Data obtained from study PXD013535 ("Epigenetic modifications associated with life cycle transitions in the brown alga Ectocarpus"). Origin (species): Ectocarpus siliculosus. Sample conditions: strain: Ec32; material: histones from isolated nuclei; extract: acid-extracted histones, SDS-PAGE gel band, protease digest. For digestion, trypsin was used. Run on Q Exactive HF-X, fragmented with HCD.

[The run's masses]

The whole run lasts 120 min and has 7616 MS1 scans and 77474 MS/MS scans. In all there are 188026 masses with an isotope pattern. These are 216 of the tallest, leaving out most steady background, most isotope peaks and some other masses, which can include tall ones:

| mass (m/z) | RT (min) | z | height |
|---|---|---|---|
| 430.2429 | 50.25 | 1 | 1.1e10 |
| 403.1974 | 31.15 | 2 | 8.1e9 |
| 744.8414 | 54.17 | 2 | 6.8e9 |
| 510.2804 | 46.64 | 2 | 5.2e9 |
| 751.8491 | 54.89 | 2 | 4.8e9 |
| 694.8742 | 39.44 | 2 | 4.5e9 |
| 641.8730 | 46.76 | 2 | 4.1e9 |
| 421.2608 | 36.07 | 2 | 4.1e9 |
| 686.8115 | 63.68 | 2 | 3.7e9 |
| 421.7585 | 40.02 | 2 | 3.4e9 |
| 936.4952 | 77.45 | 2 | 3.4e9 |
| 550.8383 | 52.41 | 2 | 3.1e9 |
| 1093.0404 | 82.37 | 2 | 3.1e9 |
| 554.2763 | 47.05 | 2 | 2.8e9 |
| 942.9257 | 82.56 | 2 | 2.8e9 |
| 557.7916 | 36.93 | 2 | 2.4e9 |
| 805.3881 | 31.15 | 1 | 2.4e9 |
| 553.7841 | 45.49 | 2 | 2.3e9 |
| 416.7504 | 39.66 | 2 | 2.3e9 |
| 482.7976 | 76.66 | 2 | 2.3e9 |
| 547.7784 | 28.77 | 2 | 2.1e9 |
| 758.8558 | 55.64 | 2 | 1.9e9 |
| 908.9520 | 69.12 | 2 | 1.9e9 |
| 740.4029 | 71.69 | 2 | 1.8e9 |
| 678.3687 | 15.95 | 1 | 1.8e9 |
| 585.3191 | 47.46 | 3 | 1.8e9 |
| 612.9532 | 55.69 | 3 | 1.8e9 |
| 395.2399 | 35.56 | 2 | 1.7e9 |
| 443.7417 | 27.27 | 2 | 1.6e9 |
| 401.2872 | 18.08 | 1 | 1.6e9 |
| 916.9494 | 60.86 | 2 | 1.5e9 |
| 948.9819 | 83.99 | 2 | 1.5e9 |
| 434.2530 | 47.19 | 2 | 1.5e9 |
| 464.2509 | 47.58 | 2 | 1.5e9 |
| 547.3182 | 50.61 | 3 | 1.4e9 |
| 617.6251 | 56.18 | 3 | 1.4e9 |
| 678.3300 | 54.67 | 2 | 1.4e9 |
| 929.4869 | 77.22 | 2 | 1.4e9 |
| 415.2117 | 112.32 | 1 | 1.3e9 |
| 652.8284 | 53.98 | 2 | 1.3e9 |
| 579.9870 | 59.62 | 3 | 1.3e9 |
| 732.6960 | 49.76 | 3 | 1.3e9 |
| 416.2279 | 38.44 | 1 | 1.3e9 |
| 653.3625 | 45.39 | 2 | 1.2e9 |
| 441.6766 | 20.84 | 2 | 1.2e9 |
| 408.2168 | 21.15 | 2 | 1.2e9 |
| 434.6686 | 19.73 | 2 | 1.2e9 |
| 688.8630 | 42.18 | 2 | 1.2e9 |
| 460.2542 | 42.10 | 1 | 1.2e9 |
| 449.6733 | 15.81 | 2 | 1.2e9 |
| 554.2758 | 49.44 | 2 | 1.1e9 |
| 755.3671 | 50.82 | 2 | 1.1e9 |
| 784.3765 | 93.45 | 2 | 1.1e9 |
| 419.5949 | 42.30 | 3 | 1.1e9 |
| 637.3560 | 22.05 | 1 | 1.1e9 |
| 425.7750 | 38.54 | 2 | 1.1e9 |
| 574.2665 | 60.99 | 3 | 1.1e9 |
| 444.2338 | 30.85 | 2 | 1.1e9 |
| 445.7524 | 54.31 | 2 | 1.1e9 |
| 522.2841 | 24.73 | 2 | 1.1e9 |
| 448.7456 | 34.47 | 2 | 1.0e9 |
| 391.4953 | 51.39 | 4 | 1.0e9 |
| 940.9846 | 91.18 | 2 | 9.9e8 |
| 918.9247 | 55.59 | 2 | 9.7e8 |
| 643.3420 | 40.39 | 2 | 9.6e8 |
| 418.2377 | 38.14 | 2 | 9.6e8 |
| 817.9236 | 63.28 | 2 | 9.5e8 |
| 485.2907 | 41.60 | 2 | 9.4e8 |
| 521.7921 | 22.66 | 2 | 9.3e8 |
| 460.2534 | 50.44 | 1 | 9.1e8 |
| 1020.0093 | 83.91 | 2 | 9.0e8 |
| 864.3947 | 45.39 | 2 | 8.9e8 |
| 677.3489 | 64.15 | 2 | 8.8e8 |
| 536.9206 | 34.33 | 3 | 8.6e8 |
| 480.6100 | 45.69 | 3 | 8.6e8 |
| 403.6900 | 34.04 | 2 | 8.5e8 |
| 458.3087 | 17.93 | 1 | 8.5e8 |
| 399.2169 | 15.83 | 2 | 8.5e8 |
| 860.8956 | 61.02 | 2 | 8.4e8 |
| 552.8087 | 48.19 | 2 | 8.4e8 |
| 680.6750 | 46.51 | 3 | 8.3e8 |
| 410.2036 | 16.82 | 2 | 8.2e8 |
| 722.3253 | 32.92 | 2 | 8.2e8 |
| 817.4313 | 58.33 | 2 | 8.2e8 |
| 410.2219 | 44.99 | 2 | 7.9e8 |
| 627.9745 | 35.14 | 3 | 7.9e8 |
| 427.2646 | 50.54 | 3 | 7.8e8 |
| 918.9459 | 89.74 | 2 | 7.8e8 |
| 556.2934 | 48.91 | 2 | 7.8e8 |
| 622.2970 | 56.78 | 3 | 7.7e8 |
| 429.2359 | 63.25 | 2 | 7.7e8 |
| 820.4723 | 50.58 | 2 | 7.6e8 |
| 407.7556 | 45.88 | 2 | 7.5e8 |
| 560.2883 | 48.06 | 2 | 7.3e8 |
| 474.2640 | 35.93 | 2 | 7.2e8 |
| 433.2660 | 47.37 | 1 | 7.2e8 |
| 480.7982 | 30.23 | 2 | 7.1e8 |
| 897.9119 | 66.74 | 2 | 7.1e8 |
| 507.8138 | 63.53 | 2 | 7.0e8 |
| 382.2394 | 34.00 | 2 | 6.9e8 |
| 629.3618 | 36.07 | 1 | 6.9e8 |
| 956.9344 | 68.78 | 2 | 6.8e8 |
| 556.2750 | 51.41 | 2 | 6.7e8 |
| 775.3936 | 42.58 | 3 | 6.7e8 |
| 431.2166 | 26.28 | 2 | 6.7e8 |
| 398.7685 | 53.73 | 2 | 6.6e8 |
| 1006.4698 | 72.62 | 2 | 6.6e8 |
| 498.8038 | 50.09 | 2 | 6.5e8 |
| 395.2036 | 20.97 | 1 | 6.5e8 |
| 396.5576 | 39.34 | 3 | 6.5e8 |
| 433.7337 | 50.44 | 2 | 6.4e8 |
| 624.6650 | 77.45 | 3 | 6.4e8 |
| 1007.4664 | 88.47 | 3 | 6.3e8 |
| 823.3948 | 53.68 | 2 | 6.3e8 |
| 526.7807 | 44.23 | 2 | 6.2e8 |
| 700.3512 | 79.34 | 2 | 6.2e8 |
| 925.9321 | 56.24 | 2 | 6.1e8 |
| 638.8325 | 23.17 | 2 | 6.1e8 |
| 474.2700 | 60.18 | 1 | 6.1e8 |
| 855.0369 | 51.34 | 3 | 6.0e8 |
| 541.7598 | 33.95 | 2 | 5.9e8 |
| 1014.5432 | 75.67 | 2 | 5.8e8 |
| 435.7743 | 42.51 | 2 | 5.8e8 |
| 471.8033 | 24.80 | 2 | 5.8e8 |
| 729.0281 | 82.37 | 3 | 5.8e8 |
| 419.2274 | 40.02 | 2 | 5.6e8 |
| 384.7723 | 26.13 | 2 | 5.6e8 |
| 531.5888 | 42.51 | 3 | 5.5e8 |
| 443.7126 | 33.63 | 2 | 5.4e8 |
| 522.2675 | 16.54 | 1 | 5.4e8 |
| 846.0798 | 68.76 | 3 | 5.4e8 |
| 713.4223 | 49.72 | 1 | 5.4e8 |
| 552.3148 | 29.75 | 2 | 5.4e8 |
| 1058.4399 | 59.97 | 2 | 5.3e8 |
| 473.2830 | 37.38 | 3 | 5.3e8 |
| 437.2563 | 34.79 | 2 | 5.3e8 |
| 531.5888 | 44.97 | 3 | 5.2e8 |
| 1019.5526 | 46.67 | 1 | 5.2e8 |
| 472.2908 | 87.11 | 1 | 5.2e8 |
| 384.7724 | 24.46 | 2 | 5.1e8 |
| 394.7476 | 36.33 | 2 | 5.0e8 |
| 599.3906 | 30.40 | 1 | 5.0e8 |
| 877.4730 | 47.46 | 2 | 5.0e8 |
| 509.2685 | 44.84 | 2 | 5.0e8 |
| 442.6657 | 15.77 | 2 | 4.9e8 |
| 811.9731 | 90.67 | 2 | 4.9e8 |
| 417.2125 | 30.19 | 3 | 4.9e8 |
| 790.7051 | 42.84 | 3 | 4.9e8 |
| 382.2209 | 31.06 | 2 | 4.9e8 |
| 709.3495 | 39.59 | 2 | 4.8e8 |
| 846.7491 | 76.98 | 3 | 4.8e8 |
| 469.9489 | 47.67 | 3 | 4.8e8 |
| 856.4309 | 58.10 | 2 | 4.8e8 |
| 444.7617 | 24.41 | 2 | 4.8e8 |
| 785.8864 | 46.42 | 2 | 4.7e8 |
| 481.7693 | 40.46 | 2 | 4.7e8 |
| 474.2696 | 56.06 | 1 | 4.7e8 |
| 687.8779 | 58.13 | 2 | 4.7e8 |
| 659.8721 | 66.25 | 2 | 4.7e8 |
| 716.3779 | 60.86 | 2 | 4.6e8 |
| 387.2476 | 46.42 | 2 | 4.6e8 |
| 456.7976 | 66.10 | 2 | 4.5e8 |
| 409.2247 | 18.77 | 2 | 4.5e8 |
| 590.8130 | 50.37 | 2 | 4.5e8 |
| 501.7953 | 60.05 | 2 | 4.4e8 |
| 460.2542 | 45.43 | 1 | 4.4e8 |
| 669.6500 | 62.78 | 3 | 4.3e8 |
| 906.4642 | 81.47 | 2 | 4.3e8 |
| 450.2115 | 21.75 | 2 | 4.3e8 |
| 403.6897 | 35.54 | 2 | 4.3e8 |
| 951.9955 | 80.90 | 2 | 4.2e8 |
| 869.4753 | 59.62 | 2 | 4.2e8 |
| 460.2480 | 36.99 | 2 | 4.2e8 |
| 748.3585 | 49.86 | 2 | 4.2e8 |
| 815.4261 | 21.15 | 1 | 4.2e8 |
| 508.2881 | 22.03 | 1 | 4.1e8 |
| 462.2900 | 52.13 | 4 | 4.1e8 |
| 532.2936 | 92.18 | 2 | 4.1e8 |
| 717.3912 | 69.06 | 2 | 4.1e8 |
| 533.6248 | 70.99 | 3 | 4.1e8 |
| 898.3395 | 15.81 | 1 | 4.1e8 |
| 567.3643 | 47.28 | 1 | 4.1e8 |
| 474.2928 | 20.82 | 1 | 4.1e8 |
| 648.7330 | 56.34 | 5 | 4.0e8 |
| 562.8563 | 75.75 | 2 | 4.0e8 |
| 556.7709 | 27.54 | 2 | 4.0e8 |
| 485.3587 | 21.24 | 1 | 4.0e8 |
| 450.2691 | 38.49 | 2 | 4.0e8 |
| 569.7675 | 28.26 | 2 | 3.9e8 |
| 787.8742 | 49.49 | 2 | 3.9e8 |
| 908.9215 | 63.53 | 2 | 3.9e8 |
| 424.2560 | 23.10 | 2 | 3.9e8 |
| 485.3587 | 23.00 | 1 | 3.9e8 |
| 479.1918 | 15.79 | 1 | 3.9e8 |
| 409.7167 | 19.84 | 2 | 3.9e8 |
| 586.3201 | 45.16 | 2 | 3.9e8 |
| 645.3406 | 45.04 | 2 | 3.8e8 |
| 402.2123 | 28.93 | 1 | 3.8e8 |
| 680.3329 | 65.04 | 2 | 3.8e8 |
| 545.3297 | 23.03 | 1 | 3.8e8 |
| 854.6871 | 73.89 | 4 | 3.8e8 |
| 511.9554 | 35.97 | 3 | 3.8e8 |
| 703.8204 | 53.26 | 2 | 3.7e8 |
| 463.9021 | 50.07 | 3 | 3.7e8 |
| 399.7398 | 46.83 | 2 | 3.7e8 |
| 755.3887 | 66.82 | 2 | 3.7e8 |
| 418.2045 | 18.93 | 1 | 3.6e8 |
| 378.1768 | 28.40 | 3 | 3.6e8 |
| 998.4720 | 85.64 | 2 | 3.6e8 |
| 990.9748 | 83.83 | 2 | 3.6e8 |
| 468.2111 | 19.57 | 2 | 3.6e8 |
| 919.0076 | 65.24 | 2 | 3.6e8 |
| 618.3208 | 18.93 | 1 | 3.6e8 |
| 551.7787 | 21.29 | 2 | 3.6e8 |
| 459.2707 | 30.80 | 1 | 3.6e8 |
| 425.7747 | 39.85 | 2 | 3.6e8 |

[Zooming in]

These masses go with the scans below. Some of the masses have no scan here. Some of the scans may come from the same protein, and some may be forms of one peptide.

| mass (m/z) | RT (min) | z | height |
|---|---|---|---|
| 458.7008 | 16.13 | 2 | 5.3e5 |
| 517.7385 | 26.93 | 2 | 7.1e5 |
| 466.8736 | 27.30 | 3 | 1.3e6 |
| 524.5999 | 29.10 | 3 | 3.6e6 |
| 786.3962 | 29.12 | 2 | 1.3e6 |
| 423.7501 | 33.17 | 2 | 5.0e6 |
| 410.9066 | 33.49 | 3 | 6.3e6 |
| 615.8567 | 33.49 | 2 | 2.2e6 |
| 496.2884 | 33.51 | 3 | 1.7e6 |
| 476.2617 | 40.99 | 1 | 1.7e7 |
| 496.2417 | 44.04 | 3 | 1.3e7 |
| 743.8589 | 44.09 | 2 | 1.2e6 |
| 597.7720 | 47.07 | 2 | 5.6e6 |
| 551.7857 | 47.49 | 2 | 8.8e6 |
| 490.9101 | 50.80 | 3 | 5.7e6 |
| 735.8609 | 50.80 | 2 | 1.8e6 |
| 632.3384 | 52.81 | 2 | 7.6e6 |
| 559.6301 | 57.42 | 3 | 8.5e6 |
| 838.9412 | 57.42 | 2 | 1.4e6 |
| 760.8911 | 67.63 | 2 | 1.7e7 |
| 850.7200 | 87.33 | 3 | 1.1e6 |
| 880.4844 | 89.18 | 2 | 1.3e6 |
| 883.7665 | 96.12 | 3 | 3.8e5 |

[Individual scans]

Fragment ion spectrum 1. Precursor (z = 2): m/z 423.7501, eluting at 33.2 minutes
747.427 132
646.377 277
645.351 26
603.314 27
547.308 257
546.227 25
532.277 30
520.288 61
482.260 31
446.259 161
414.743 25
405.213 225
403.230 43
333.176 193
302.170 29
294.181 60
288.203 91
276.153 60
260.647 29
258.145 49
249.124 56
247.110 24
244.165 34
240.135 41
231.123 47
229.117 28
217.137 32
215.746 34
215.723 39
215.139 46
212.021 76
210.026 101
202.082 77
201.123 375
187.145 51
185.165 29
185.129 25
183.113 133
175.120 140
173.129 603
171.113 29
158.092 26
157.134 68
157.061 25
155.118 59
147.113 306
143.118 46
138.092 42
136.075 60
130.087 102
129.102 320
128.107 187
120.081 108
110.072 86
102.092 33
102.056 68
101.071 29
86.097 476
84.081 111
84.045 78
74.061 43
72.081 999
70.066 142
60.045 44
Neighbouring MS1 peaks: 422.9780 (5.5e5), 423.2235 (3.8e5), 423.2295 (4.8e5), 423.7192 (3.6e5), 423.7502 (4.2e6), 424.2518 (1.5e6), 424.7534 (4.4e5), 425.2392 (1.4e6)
Matches: {"VTVTIGEK": 0.99}
Protein: PhoD-like phosphatase metallophosphatase domain-containing protein (Esi_0166_0065, D7FMC9)
Fragment ions: imm. V (72.081), imm. T (74.061), imm. E-H2O (84.045), imm. K-NH3 (84.081), imm. L/I (86.097), imm. E (102.056), y1-H2O (129.102), y1-NH3 (130.087), internal IG-CO (143.118), y1 (147.113), internal IG (171.113), a2 (173.129), b2-H2O (183.113), internal TI-CO (187.145), b2 (201.123), internal TI (215.139), y2-H2O (258.145), y2 (276.153), internal TVT (302.170), y3 (333.176), prec-H2O++ (414.743), y4 (446.259), y5 (547.308), y6 (646.377), y7 (747.427)

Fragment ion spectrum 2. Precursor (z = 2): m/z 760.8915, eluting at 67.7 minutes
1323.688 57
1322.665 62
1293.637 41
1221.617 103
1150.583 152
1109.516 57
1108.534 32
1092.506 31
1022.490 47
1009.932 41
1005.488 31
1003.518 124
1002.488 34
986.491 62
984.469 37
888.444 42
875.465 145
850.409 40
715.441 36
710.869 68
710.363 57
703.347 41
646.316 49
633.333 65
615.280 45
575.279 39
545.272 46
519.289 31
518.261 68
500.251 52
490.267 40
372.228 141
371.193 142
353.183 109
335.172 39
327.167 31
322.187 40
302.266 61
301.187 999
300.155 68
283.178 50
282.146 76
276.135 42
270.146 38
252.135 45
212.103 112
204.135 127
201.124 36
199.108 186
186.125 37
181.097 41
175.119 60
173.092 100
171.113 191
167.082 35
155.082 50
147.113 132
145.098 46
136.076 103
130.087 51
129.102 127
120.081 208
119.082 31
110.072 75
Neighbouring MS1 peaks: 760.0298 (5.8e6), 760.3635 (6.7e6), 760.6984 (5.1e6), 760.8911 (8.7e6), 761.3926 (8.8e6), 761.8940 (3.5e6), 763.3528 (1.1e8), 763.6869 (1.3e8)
Matches: {"TPTAFQLENFAPGK": 0.99}
Protein: PhoD-like phosphatase metallophosphatase domain-containing protein (Esi_0166_0065, D7FMC9)
Fragment ions: imm. F (120.081), y1-H2O (129.102), y1-NH3 (130.087), internal TA-CO (145.098), y1 (147.113), internal PG (155.082), a2 (171.113), internal TA (173.092), b2-H2O (181.097), y2-H2O (186.125), b2 (199.108), y2 (204.135), internal PTA-H2O (252.135), internal PTA (270.146), internal FQ (276.135), b3-H2O (282.146), y3-H2O (283.178), b3 (300.155), y3 (301.187), b4-H2O (353.183), b4 (371.193), y4 (372.228), a5 (490.267), b5-H2O (500.251), b5 (518.261), y5 (519.289), internal PTAFQ (545.272), y6 (633.333), b6 (646.316), y13++ (710.363), y13++ M+1 (710.869), y8 (875.465), b8 (888.444), b9-H2O (984.469), y9-NH3 (986.491), b9 (1002.488), y9 (1003.518), y10 (1150.583), y11 (1221.617), y12 (1322.665)

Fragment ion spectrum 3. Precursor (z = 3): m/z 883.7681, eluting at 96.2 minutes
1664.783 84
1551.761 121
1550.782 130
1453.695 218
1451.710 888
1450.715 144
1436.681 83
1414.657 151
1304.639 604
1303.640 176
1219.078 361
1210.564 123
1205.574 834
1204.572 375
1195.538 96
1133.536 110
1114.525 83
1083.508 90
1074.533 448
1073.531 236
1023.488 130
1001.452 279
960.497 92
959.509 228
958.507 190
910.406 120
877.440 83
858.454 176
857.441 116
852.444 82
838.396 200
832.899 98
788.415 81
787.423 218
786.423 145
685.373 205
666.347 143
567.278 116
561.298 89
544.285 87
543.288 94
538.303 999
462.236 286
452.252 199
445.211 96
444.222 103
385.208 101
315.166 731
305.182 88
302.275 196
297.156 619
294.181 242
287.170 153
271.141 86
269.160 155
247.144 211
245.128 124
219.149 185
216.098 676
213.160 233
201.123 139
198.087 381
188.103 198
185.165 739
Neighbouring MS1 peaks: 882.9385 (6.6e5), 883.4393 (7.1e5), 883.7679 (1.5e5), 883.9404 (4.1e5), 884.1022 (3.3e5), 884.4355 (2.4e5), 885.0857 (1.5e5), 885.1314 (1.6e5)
Matches: {"VIGDVDC(cam)ILHLGDQIYGDVDFGTK": 0.99}
Protein: PhoD-like phosphatase metallophosphatase domain-containing protein (Esi_0166_0065, D7FMC9)
Fragment ions: a2 (185.165), b2 (213.160), y3-H2O (287.170), y3 (305.182), b4 (385.208), y4 (452.252), y5 (567.278), y6 (666.347), y15++ (832.899), y8 (838.396), y9 (1001.452), y19++ (1083.508), y10 (1114.525), y22-NH3++ (1210.564), y22++ (1219.078), y13 (1414.657), y15 (1664.783)
Likely also present: NTVFVMDTATFPFFK (2+), giving b2 (216.098), y2 (294.181), b3 (315.166), b4 (462.236), y4 (538.303), y5 (685.373), y6 (786.423), y8 (958.507), y9 (1073.531), y10 (1204.572), y11 (1303.640), y12 (1450.715)

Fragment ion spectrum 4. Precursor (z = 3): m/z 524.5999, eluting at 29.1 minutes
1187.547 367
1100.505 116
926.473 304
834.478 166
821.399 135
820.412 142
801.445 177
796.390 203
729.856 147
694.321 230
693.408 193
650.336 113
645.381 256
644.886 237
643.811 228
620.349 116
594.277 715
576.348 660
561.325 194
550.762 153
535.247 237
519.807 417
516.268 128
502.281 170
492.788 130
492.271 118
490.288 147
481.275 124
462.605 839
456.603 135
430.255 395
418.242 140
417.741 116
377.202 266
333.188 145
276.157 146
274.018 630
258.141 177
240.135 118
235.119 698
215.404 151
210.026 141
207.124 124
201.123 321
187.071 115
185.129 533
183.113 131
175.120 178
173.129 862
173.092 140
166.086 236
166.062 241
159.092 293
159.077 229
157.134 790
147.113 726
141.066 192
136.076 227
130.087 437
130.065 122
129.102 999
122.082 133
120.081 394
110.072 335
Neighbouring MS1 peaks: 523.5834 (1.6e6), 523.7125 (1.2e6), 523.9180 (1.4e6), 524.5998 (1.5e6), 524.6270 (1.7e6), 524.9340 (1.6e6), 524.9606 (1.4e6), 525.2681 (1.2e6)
Matches: {"IATVSC(pam)NNHALTEK": 0.90}
Protein: PhoD-like phosphatase metallophosphatase domain-containing protein (Esi_0166_0065, D7FMC9)
Fragment ions: imm. H (110.072), y1-H2O (129.102), y1-NH3 (130.087), y1 (147.113), a2 (157.134), b2 (185.129), y2 (276.157), y3 (377.202), y4 (490.288), y9++ (550.762), y5 (561.325), y10++ (594.277), y11++ (643.811), y13++ (729.856), y8 (926.473), y9 (1100.505), y10 (1187.547)

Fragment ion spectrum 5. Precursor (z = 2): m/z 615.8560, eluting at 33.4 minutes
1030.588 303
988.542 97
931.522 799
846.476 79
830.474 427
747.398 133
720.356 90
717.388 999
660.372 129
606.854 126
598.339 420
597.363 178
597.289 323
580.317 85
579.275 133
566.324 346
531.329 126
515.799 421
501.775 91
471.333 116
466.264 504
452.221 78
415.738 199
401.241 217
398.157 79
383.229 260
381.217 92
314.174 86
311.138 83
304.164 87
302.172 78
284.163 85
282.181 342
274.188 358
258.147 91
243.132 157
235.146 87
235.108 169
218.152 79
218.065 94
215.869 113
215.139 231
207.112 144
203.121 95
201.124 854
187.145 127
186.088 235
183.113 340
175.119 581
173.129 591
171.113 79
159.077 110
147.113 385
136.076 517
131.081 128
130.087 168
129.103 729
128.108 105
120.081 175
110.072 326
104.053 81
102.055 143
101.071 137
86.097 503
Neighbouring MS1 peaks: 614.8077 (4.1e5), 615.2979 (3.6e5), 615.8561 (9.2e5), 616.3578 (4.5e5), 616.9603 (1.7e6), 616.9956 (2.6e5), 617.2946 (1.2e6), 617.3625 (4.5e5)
Compared with scan 1, the neutral mass is about 384.21 Da heavier. Shared peaks include that scan's b2. Shifted by that mass: that scan's y1 to 531.329 (y4 here), y2 to 660.372 (y5 here), y3 to 717.388 (y6 here), y4 to 830.474 (y7 here), y5 to 931.522 (y8 here).
Matches: {"VTVTIGEKEVR": 0.99}
Protein: PhoD-like phosphatase metallophosphatase domain-containing protein (Esi_0166_0065, D7FMC9)
Fragment ions: imm. L/I (86.097), imm. E (102.055), internal IG (171.113), a2 (173.129), y1 (175.119), b2-H2O (183.113), internal TI-CO (187.145), b2 (201.124), internal TI (215.139), internal EK (258.147), y2 (274.188), b3-H2O (282.181), internal TVT-H2O (284.163), internal TVT (302.172), b4-H2O (383.229), b4 (401.241), y7++ (415.738), y8++ (466.264), y9++ (515.799), y4 (531.329), y10++ (566.324), prec-H2O++ (606.854), y5 (660.372), y6 (717.388), y7 (830.474), y8 (931.522), y9 (1030.588)

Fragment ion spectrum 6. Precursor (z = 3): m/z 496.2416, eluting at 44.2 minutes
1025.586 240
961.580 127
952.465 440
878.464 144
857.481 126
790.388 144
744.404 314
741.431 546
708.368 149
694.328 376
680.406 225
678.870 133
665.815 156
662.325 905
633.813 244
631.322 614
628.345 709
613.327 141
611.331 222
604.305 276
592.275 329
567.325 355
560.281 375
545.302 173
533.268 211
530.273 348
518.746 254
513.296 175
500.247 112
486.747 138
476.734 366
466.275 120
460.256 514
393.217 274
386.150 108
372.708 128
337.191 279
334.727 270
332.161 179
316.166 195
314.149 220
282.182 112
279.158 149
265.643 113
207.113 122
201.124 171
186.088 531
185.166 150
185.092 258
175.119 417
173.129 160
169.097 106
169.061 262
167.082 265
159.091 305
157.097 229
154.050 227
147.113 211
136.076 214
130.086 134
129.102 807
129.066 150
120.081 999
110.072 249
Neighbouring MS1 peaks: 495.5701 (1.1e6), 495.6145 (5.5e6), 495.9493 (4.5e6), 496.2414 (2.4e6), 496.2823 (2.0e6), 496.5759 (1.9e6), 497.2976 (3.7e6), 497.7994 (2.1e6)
Matches: {"VGFFM(ox)TDNRVER": 0.99}
Protein: PhoD-like phosphatase metallophosphatase domain-containing protein (Esi_0166_0065, D7FMC9)
Fragment ions: imm. F (120.081), a2 (129.102), b2 (157.097), y1 (175.119), y5++ (337.191), y8-CH4SO++ (486.747), y8++ (518.746), y10-CH4SO++ (633.813), y11-CH4SO++ (662.325), y10++ (665.815), y11++ (694.328)
Likely also present: KPSFPALLTHM(ox)VK (3+), giving y1 (147.113), y3 (393.217), b4 (460.256), y4 (530.273), b6 (628.345), y5 (631.322), b7 (741.431), y6 (744.404), y9 (1025.586)

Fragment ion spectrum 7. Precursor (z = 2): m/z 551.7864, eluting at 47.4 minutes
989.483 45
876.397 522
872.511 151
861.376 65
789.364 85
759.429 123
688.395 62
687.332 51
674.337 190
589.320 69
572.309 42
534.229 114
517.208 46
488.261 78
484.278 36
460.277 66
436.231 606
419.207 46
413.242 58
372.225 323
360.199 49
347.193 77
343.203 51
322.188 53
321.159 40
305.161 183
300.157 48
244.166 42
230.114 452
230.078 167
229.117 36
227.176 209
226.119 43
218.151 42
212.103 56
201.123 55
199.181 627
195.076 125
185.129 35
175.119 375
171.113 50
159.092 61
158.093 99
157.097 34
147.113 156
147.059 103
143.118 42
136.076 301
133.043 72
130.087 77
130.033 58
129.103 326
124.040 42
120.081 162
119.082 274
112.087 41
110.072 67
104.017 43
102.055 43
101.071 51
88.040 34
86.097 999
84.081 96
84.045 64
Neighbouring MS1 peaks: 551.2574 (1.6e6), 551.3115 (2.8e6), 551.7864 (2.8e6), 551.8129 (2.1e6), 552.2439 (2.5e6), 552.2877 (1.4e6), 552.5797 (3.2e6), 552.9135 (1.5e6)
Matches: {"LLSDWQNAR": 0.99}
Protein: PhoD-like phosphatase metallophosphatase domain-containing protein (Esi_0166_0065, D7FMC9)
Fragment ions: imm. Q-NH3 (84.045), imm. L/I (86.097), imm. D (88.040), imm. Q (101.071), imm. R-NH3 (112.087), y1-NH3 (158.093), imm. W (159.092), y1 (175.119), a2 (199.181), b2 (227.176), y3 (360.199), y4 (488.261), internal SDWQ (517.208), y5 (674.337), y6 (789.364), y7 (876.397), y8 (989.483)
Likely also present: TQLAVEIAEK (2+), giving y1 (147.113), b2 (230.114), y3 (347.193), y4 (460.277), y5 (589.320), y7 (759.429), y8 (872.511)

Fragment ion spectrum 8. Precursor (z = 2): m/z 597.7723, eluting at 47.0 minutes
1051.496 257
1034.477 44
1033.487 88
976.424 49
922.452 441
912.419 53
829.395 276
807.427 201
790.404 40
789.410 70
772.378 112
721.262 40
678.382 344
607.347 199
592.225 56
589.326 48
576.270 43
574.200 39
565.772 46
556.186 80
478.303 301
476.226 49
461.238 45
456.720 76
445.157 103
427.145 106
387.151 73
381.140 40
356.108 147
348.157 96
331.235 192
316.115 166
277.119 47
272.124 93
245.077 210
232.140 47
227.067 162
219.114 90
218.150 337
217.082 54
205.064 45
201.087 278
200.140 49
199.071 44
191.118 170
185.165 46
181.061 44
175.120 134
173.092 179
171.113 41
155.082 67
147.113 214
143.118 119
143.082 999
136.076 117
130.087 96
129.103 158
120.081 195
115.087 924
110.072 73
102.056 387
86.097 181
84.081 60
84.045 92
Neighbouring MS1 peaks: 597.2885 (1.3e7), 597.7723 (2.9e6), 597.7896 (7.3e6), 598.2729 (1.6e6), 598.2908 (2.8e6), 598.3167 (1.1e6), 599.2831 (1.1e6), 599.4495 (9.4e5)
Matches: {"AFM(ox)GPAQWDR": 0.90}
Protein: PhoD-like phosphatase metallophosphatase domain-containing protein (Esi_0166_0065, D7FMC9)
Fragment ions: imm. Q-NH3 (84.045), imm. F (120.081), y1 (175.120), a2 (191.118), b2 (219.114), y3 (476.226), prec-CH4SO++ (565.772), y6 (772.378), y7 (829.395), y8 (976.424)

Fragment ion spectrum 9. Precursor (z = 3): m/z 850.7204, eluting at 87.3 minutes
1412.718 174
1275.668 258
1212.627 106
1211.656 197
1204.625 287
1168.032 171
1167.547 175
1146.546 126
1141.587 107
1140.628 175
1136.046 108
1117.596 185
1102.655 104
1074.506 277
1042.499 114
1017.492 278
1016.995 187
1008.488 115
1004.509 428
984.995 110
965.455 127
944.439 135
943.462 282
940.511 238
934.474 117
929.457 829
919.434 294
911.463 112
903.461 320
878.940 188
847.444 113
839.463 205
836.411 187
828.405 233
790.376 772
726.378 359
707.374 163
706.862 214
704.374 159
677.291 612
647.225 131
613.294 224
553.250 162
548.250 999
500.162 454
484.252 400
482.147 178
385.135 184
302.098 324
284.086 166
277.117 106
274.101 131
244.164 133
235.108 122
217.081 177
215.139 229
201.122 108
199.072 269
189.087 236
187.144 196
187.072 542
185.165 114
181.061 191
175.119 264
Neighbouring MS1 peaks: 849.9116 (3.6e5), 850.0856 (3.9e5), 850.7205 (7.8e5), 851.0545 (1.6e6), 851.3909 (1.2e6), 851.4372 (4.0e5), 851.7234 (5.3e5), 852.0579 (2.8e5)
Matches: {"ESGEDFESAWHASLTLLEPM(ox)ER": 0.99}
Protein: PhoD-like phosphatase metallophosphatase domain-containing protein (Esi_0166_0065, D7FMC9)
Fragment ions: y1 (175.119), internal GE (187.072), internal LT-CO (187.144), a2 (189.087), b2-H2O (199.072), internal SL (201.122), internal LT (215.139), b2 (217.081), b3 (274.101), internal FE (277.117), internal GED-H2O (284.086), internal GED (302.098), b4-H2O (385.135), y4-CH4SO (484.252), b5-H2O (500.162), y4 (548.250), y5-CH4SO (613.294), b6-H2O (647.225), y5 (677.291), y12++ (706.862), y6-CH4SO (726.378), y6 (790.376), y7-CH4SO (839.463), y15++ (878.940), y7 (903.461), y16-CH4SO++ (911.463), y8-CH4SO (940.511), y16++ (943.462), y17-CH4SO++ (984.995), y8 (1004.509), y17-NH3++ (1008.488), y17++ (1016.995), y17++ M+1 (1017.492), y18++ (1074.506), y9 (1117.596), y10-CH4SO (1140.628), y20++ (1167.547), y10 (1204.625), y11-CH4SO (1211.656), y11 (1275.668), y12 (1412.718)

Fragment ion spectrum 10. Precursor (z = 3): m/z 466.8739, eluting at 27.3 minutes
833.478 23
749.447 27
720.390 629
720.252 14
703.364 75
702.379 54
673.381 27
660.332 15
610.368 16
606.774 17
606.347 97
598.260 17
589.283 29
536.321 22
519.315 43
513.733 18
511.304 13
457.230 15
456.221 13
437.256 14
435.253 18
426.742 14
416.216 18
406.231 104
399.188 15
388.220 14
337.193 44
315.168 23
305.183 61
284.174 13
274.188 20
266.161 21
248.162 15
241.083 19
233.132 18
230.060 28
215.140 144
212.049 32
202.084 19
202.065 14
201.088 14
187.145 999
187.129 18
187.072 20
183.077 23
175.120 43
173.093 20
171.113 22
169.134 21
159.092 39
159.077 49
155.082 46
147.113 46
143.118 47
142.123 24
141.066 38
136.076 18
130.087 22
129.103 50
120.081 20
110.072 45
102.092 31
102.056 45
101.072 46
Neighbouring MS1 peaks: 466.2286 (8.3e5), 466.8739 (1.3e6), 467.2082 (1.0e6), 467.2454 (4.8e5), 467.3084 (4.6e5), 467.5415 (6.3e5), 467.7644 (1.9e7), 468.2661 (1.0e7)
Matches: {"GEWDNHQEEVR": 0.90}
Protein: PhoD-like phosphatase metallophosphatase domain-containing protein (Esi_0166_0065, D7FMC9)
Fragment ions: imm. Q (101.072), imm. E (102.056), imm. H (110.072), a2 (159.077), imm. W (159.092), y1 (175.120), b2 (187.072), y2 (274.188), y7++ (456.221), y8++ (513.733), y9-NH3++ (598.260), y9++ (606.774), y5 (660.332)
Likely also present: TINSITGTK (2+), giving y1 (147.113), b2 (215.140), y2 (248.162), y3 (305.183), y4 (406.231), b4 (416.216), y5 (519.315), y6 (606.347), y7 (720.390), y8 (833.478)

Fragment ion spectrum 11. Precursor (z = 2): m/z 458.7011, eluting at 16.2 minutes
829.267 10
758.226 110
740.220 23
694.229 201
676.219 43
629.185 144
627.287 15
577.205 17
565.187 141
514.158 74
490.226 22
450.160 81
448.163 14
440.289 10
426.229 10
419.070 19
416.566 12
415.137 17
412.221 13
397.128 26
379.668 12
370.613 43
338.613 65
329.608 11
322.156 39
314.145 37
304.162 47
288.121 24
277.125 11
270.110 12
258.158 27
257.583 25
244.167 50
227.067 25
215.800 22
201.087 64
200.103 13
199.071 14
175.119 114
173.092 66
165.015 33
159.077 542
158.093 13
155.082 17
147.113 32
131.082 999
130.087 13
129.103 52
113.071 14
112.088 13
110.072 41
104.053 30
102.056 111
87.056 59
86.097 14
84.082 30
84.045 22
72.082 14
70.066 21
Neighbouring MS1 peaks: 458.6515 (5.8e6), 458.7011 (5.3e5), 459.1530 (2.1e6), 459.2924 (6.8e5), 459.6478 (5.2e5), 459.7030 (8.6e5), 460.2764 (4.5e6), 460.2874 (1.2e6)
Matches: {"SAMHADER": 0.60, "none of these": 0.40}
Protein: PhoD-like phosphatase metallophosphatase domain-containing protein (Esi_0166_0065, D7FMC9), if the peptide is right
Fragment ions: imm. E-H2O (84.045), imm. E (102.056), imm. M (104.053), imm. H (110.072), imm. R-NH3 (112.088), a2 (131.082), y1-NH3 (158.093), b2 (159.077), y1 (175.119), y2 (304.162), y5++ (314.145), y6++ (379.668), y4 (490.226), y5 (627.287)

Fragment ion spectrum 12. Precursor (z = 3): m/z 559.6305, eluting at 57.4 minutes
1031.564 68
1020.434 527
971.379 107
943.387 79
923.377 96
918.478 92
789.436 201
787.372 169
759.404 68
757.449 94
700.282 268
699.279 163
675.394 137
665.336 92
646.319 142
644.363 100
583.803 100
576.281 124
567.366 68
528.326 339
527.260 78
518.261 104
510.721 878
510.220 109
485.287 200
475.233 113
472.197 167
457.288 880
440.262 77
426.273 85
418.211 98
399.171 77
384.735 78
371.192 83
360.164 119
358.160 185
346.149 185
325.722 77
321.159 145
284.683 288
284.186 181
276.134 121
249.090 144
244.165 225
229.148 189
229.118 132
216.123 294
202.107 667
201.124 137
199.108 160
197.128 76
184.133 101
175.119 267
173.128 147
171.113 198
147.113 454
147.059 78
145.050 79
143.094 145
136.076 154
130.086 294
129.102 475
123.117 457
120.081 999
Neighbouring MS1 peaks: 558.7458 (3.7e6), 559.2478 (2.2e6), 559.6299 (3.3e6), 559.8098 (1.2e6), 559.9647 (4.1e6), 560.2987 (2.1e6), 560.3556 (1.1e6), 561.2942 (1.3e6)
Relative to scan 2, this peptide measures about 156.10 Da heavier. The peaks in common include scan 2's b2, b4, b5 and b6. Shifted by that mass: scan 2's y3 to 457.288 (y4 here), y4 to 528.326 (y5 here), y5 to 675.394 (y6 here), y6 to 789.436 (y7 here), y8 to 1031.564 (y9 here).
Matches: {"TPTAFQLENFAPGKR": 0.99}
Protein: PhoD-like phosphatase metallophosphatase domain-containing protein (Esi_0166_0065, D7FMC9)
Fragment ions: imm. F (120.081), a2 (171.113), y1 (175.119), b2 (199.108), y4++ (229.148), b4 (371.192), y4-NH3 (440.262), y4 (457.288), b5 (518.261), y5 (528.326), b6 (646.319), y6 (675.394), b7 (759.404), y7 (789.436), y8 (918.478), y9 (1031.564)

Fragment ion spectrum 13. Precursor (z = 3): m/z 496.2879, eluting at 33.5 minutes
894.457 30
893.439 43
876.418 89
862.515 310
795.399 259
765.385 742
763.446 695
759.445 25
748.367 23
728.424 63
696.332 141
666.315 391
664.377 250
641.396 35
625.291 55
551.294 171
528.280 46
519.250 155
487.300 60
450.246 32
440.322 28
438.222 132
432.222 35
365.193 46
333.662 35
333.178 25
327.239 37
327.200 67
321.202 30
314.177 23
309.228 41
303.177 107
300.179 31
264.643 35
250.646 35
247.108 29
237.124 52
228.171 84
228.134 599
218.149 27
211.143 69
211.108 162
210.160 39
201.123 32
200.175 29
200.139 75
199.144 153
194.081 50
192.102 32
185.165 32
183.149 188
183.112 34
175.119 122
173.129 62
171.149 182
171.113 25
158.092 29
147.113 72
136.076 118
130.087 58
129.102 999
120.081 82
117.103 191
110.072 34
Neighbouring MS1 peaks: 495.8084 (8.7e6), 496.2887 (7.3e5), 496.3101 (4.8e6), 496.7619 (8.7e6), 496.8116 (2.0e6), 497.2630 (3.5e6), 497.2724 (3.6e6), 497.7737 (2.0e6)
Matches: {"HRPHVTLTLVGEK": 0.90}
Protein: PhoD-like phosphatase metallophosphatase domain-containing protein (Esi_0166_0065, D7FMC9)
Fragment ions: imm. H (110.072), y1-H2O (129.102), y1-NH3 (130.087), y1 (147.113), b4++ (264.643), b5++ (314.177), y3 (333.178), b4 (528.280)
Likely also present: KVVLTQFR (2+), giving y1 (175.119), b2 (228.171), b3 (327.239), b4 (440.322), y3 (450.246), y4 (551.294), y5 (664.377), y6 (763.446), y7 (862.515)

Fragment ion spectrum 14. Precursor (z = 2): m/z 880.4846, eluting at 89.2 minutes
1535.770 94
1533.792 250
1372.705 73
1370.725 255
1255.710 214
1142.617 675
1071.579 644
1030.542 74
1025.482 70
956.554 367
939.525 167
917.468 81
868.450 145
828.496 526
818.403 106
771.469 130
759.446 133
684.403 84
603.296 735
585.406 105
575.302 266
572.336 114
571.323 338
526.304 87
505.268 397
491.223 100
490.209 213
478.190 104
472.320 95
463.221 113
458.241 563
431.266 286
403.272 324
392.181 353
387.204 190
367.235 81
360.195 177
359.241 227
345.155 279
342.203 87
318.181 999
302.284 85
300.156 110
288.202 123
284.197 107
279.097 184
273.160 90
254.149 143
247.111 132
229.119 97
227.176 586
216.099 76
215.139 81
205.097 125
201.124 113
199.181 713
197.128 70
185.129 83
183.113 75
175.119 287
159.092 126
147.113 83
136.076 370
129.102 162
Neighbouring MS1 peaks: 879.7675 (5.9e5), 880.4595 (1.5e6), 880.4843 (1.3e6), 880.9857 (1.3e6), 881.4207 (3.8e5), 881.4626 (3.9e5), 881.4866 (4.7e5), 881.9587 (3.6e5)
Matches: {"LIYDLADQGGELLALR": 0.99}
Protein: Histidyl-tRNA Synthetase Similar to Histidine Ammonia-Lyase (HAL, D7G588)
Fragment ions: imm. Y (136.076), y1 (175.119), internal LA (185.129), a2 (199.181), internal DL-CO (201.124), b2 (227.176), internal DL (229.119), internal YD (279.097), y2 (288.202), internal DLA (300.156), y3 (359.241), internal IYD (392.181), internal YDLA (463.221), y4 (472.320), b4 (505.268), y5 (585.406), y7 (771.469), y8 (828.496), y9-NH3 (939.525), y9 (956.554), y10 (1071.579), y11 (1142.617), y12 (1255.710), y13 (1370.725), y14 (1533.792)

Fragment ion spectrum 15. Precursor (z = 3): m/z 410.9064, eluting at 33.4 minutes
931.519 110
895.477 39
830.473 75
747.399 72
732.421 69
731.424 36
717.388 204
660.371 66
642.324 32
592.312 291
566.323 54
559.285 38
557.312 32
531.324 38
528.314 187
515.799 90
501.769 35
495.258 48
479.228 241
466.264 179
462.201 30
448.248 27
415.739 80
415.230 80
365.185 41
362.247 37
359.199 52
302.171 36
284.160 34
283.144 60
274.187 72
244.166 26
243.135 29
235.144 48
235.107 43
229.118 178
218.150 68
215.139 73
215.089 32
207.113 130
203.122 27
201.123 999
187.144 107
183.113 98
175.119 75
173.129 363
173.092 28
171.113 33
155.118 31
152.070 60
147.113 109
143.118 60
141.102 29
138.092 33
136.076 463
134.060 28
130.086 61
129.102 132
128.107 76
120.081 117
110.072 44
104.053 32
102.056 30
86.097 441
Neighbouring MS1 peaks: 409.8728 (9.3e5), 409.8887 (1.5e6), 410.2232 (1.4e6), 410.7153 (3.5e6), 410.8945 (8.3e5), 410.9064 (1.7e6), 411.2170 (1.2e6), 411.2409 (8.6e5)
The same neutral mass as scan 5, in a different charge state and at about the same time. Recurring here: that scan's y5, y6, y7, y7++, y8, y8++, y9++ and y10++.
Matches: {"VTVTIGEKEVR": 0.99}
Protein: PhoD-like phosphatase metallophosphatase domain-containing protein (Esi_0166_0065, D7FMC9)
Fragment ions: imm. L/I (86.097), imm. E (102.056), internal IG-CO (143.118), internal IG (171.113), a2 (173.129), y1 (175.119), b2-H2O (183.113), internal TI-CO (187.144), b2 (201.123), internal TI (215.139), internal EV (229.118), y2 (274.187), internal TVT-H2O (284.160), internal TVT (302.171), y6++ (359.199), y7++ (415.739), y8++ (466.264), y9++ (515.799), y4 (531.324), y10-H2O++ (557.312), y10++ (566.323), y5 (660.371), y6 (717.388), y7 (830.473), y8 (931.519)

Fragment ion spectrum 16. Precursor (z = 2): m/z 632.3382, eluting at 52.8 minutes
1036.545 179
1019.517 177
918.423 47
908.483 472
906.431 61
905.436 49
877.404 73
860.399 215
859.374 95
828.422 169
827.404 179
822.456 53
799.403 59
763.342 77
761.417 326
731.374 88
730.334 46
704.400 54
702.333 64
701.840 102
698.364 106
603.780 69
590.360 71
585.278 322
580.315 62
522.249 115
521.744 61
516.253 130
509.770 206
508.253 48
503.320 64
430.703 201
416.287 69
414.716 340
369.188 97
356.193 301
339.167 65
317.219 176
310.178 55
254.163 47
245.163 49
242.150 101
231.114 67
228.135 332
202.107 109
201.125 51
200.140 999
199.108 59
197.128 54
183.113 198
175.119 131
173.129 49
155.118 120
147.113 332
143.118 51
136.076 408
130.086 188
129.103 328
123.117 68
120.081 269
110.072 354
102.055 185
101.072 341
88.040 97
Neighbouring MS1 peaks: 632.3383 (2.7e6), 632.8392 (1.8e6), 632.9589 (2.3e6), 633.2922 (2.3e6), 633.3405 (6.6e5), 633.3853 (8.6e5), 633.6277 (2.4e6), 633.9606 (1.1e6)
Matches: {"NLQFGNSSVGLK": 0.99}
Protein: PhoD-like phosphatase metallophosphatase domain-containing protein (Esi_0166_0065, D7FMC9)
Fragment ions: imm. Q (101.072), imm. F (120.081), y1-H2O (129.103), y1-NH3 (130.086), y1 (147.113), a2 (200.140), b2 (228.135), internal LQ (242.150), y3 (317.219), b3-NH3 (339.167), b3 (356.193), y4 (416.287), y5 (503.320), y10-H2O++ (509.770), y7 (704.400), y8 (761.417), y9 (908.483), y10-NH3 (1019.517), y10 (1036.545)

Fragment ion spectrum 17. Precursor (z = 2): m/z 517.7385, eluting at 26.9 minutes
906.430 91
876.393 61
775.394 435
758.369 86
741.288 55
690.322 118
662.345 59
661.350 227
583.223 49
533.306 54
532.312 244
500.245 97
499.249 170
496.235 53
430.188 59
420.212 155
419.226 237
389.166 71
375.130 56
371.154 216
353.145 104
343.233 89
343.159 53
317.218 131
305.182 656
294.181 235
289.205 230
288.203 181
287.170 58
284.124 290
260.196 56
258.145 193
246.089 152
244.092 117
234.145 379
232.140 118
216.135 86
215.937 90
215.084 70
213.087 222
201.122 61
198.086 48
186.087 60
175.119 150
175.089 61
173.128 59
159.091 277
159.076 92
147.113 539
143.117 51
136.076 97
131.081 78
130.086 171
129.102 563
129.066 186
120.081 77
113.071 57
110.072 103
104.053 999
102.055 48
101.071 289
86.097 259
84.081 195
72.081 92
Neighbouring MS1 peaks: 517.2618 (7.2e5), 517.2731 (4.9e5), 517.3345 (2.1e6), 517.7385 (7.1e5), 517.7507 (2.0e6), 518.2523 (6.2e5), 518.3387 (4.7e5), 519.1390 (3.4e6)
Matches: {"GTWGHSDFK": 0.60, "none of these": 0.40}
Protein: PhoD-like phosphatase metallophosphatase domain-containing protein (Esi_0166_0065, D7FMC9), if the peptide is right
Fragment ions: imm. K-NH3 (84.081), imm. H (110.072), imm. F (120.081), y1-H2O (129.102), y1-NH3 (130.086), a2 (131.081), y1 (147.113), b2 (159.076), imm. W (159.091), y2 (294.181), b7++ (371.154), y7-NH3++ (430.188), y4 (496.235), y6 (690.322), b7 (741.288), y7 (876.393)
Likely also present: GAMNEINASK (2+), giving b2 (129.066), y2 (234.145), y3 (305.182), y4 (419.226), y5 (532.312), y6 (661.350), y7 (775.394), y8 (906.430)

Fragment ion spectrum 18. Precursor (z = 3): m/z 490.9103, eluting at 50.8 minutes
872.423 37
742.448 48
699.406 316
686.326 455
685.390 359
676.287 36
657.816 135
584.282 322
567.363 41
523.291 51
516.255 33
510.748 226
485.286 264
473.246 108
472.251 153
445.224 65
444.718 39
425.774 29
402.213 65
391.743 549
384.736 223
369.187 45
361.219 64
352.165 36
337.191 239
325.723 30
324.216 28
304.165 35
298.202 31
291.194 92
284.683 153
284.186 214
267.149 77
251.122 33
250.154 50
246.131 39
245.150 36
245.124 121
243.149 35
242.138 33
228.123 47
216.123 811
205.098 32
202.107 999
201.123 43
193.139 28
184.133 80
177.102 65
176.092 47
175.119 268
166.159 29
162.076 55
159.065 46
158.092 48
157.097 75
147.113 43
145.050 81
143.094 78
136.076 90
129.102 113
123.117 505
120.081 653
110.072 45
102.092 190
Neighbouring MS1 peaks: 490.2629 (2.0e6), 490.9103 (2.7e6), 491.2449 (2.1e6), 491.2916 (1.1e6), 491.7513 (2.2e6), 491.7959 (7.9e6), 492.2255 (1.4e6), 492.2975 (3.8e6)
Relative to scan 6, this peptide measures about 15.99 Da lighter. Recurring here: scan 6's b2, y1 and y5++. Moved by the same mass, divided by the ion's charge: scan 6's y8++ to 510.748, y10++ to 657.816, y11++ to 686.326.
Matches: {"VGFFMTDNRVER": 0.99}
Protein: PhoD-like phosphatase metallophosphatase domain-containing protein (Esi_0166_0065, D7FMC9)
Fragment ions: imm. F (120.081), a2 (129.102), b2 (157.097), y1-NH3 (158.092), y1 (175.119), b3 (304.165), y5++ (337.191), internal GFF (352.165), y7++ (445.224), y8++ (510.748), b10++ (584.282), y10++ (657.816), y11++ (686.326), y7-NH3 (872.423)

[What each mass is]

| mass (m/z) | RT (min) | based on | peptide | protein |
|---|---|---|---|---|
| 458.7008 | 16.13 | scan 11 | SAMHADER (uncertain) | PhoD-like phosphatase metallophosphatase domain-containing protein (D7FMC9), if the peptide is right |
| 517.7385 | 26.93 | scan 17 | GTWGHSDFK (uncertain) | PhoD-like phosphatase metallophosphatase domain-containing protein (D7FMC9), if the peptide is right |
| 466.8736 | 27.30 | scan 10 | GEWDNHQEEVR | PhoD-like phosphatase metallophosphatase domain-containing protein (D7FMC9) |
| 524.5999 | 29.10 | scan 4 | IATVSC(pam)NNHALTEK | PhoD-like phosphatase metallophosphatase domain-containing protein (D7FMC9) |
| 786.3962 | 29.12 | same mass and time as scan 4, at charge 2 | IATVSC(pam)NNHALTEK | PhoD-like phosphatase metallophosphatase domain-containing protein (D7FMC9) |
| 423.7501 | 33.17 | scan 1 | VTVTIGEK | PhoD-like phosphatase metallophosphatase domain-containing protein (D7FMC9) |
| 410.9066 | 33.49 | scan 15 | VTVTIGEKEVR | PhoD-like phosphatase metallophosphatase domain-containing protein (D7FMC9) |
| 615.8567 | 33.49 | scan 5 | VTVTIGEKEVR | PhoD-like phosphatase metallophosphatase domain-containing protein (D7FMC9) |
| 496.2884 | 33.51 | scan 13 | HRPHVTLTLVGEK | PhoD-like phosphatase metallophosphatase domain-containing protein (D7FMC9) |
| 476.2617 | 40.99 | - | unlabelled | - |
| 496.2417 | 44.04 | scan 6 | VGFFM(ox)TDNRVER | PhoD-like phosphatase metallophosphatase domain-containing protein (D7FMC9) |
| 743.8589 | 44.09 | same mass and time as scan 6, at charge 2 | VGFFM(ox)TDNRVER | PhoD-like phosphatase metallophosphatase domain-containing protein (D7FMC9) |
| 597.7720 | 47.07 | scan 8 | AFM(ox)GPAQWDR | PhoD-like phosphatase metallophosphatase domain-containing protein (D7FMC9) |
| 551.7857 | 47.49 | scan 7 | LLSDWQNAR | PhoD-like phosphatase metallophosphatase domain-containing protein (D7FMC9) |
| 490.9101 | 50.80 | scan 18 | VGFFMTDNRVER | PhoD-like phosphatase metallophosphatase domain-containing protein (D7FMC9) |
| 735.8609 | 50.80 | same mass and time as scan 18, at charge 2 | VGFFMTDNRVER | PhoD-like phosphatase metallophosphatase domain-containing protein (D7FMC9) |
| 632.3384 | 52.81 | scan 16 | NLQFGNSSVGLK | PhoD-like phosphatase metallophosphatase domain-containing protein (D7FMC9) |
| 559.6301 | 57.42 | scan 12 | TPTAFQLENFAPGKR | PhoD-like phosphatase metallophosphatase domain-containing protein (D7FMC9) |
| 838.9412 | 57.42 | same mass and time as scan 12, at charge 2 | TPTAFQLENFAPGKR | PhoD-like phosphatase metallophosphatase domain-containing protein (D7FMC9) |
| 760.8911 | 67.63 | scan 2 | TPTAFQLENFAPGK | PhoD-like phosphatase metallophosphatase domain-containing protein (D7FMC9) |
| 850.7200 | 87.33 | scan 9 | ESGEDFESAWHASLTLLEPM(ox)ER | PhoD-like phosphatase metallophosphatase domain-containing protein (D7FMC9) |
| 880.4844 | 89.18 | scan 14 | LIYDLADQGGELLALR | HAL |
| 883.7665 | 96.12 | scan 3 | VIGDVDC(cam)ILHLGDQIYGDVDFGTK | PhoD-like phosphatase metallophosphatase domain-containing protein (D7FMC9) |

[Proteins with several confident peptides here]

- Scans 1, 2, 3, 4, 5, 6, 7, 8, 9, 10, 12, 13, 15, 16 and 18: 13 peptides of PhoD-like phosphatase metallophosphatase domain-containing protein (Esi_0166_0065, D7FMC9). These scans cover residues 21-35, 38-48, 64-77, 87-143, 235-246, 262-271, 331-339, 433-445 and 452-463 of its 485 residues. Scans 11 and 17 may belong here too.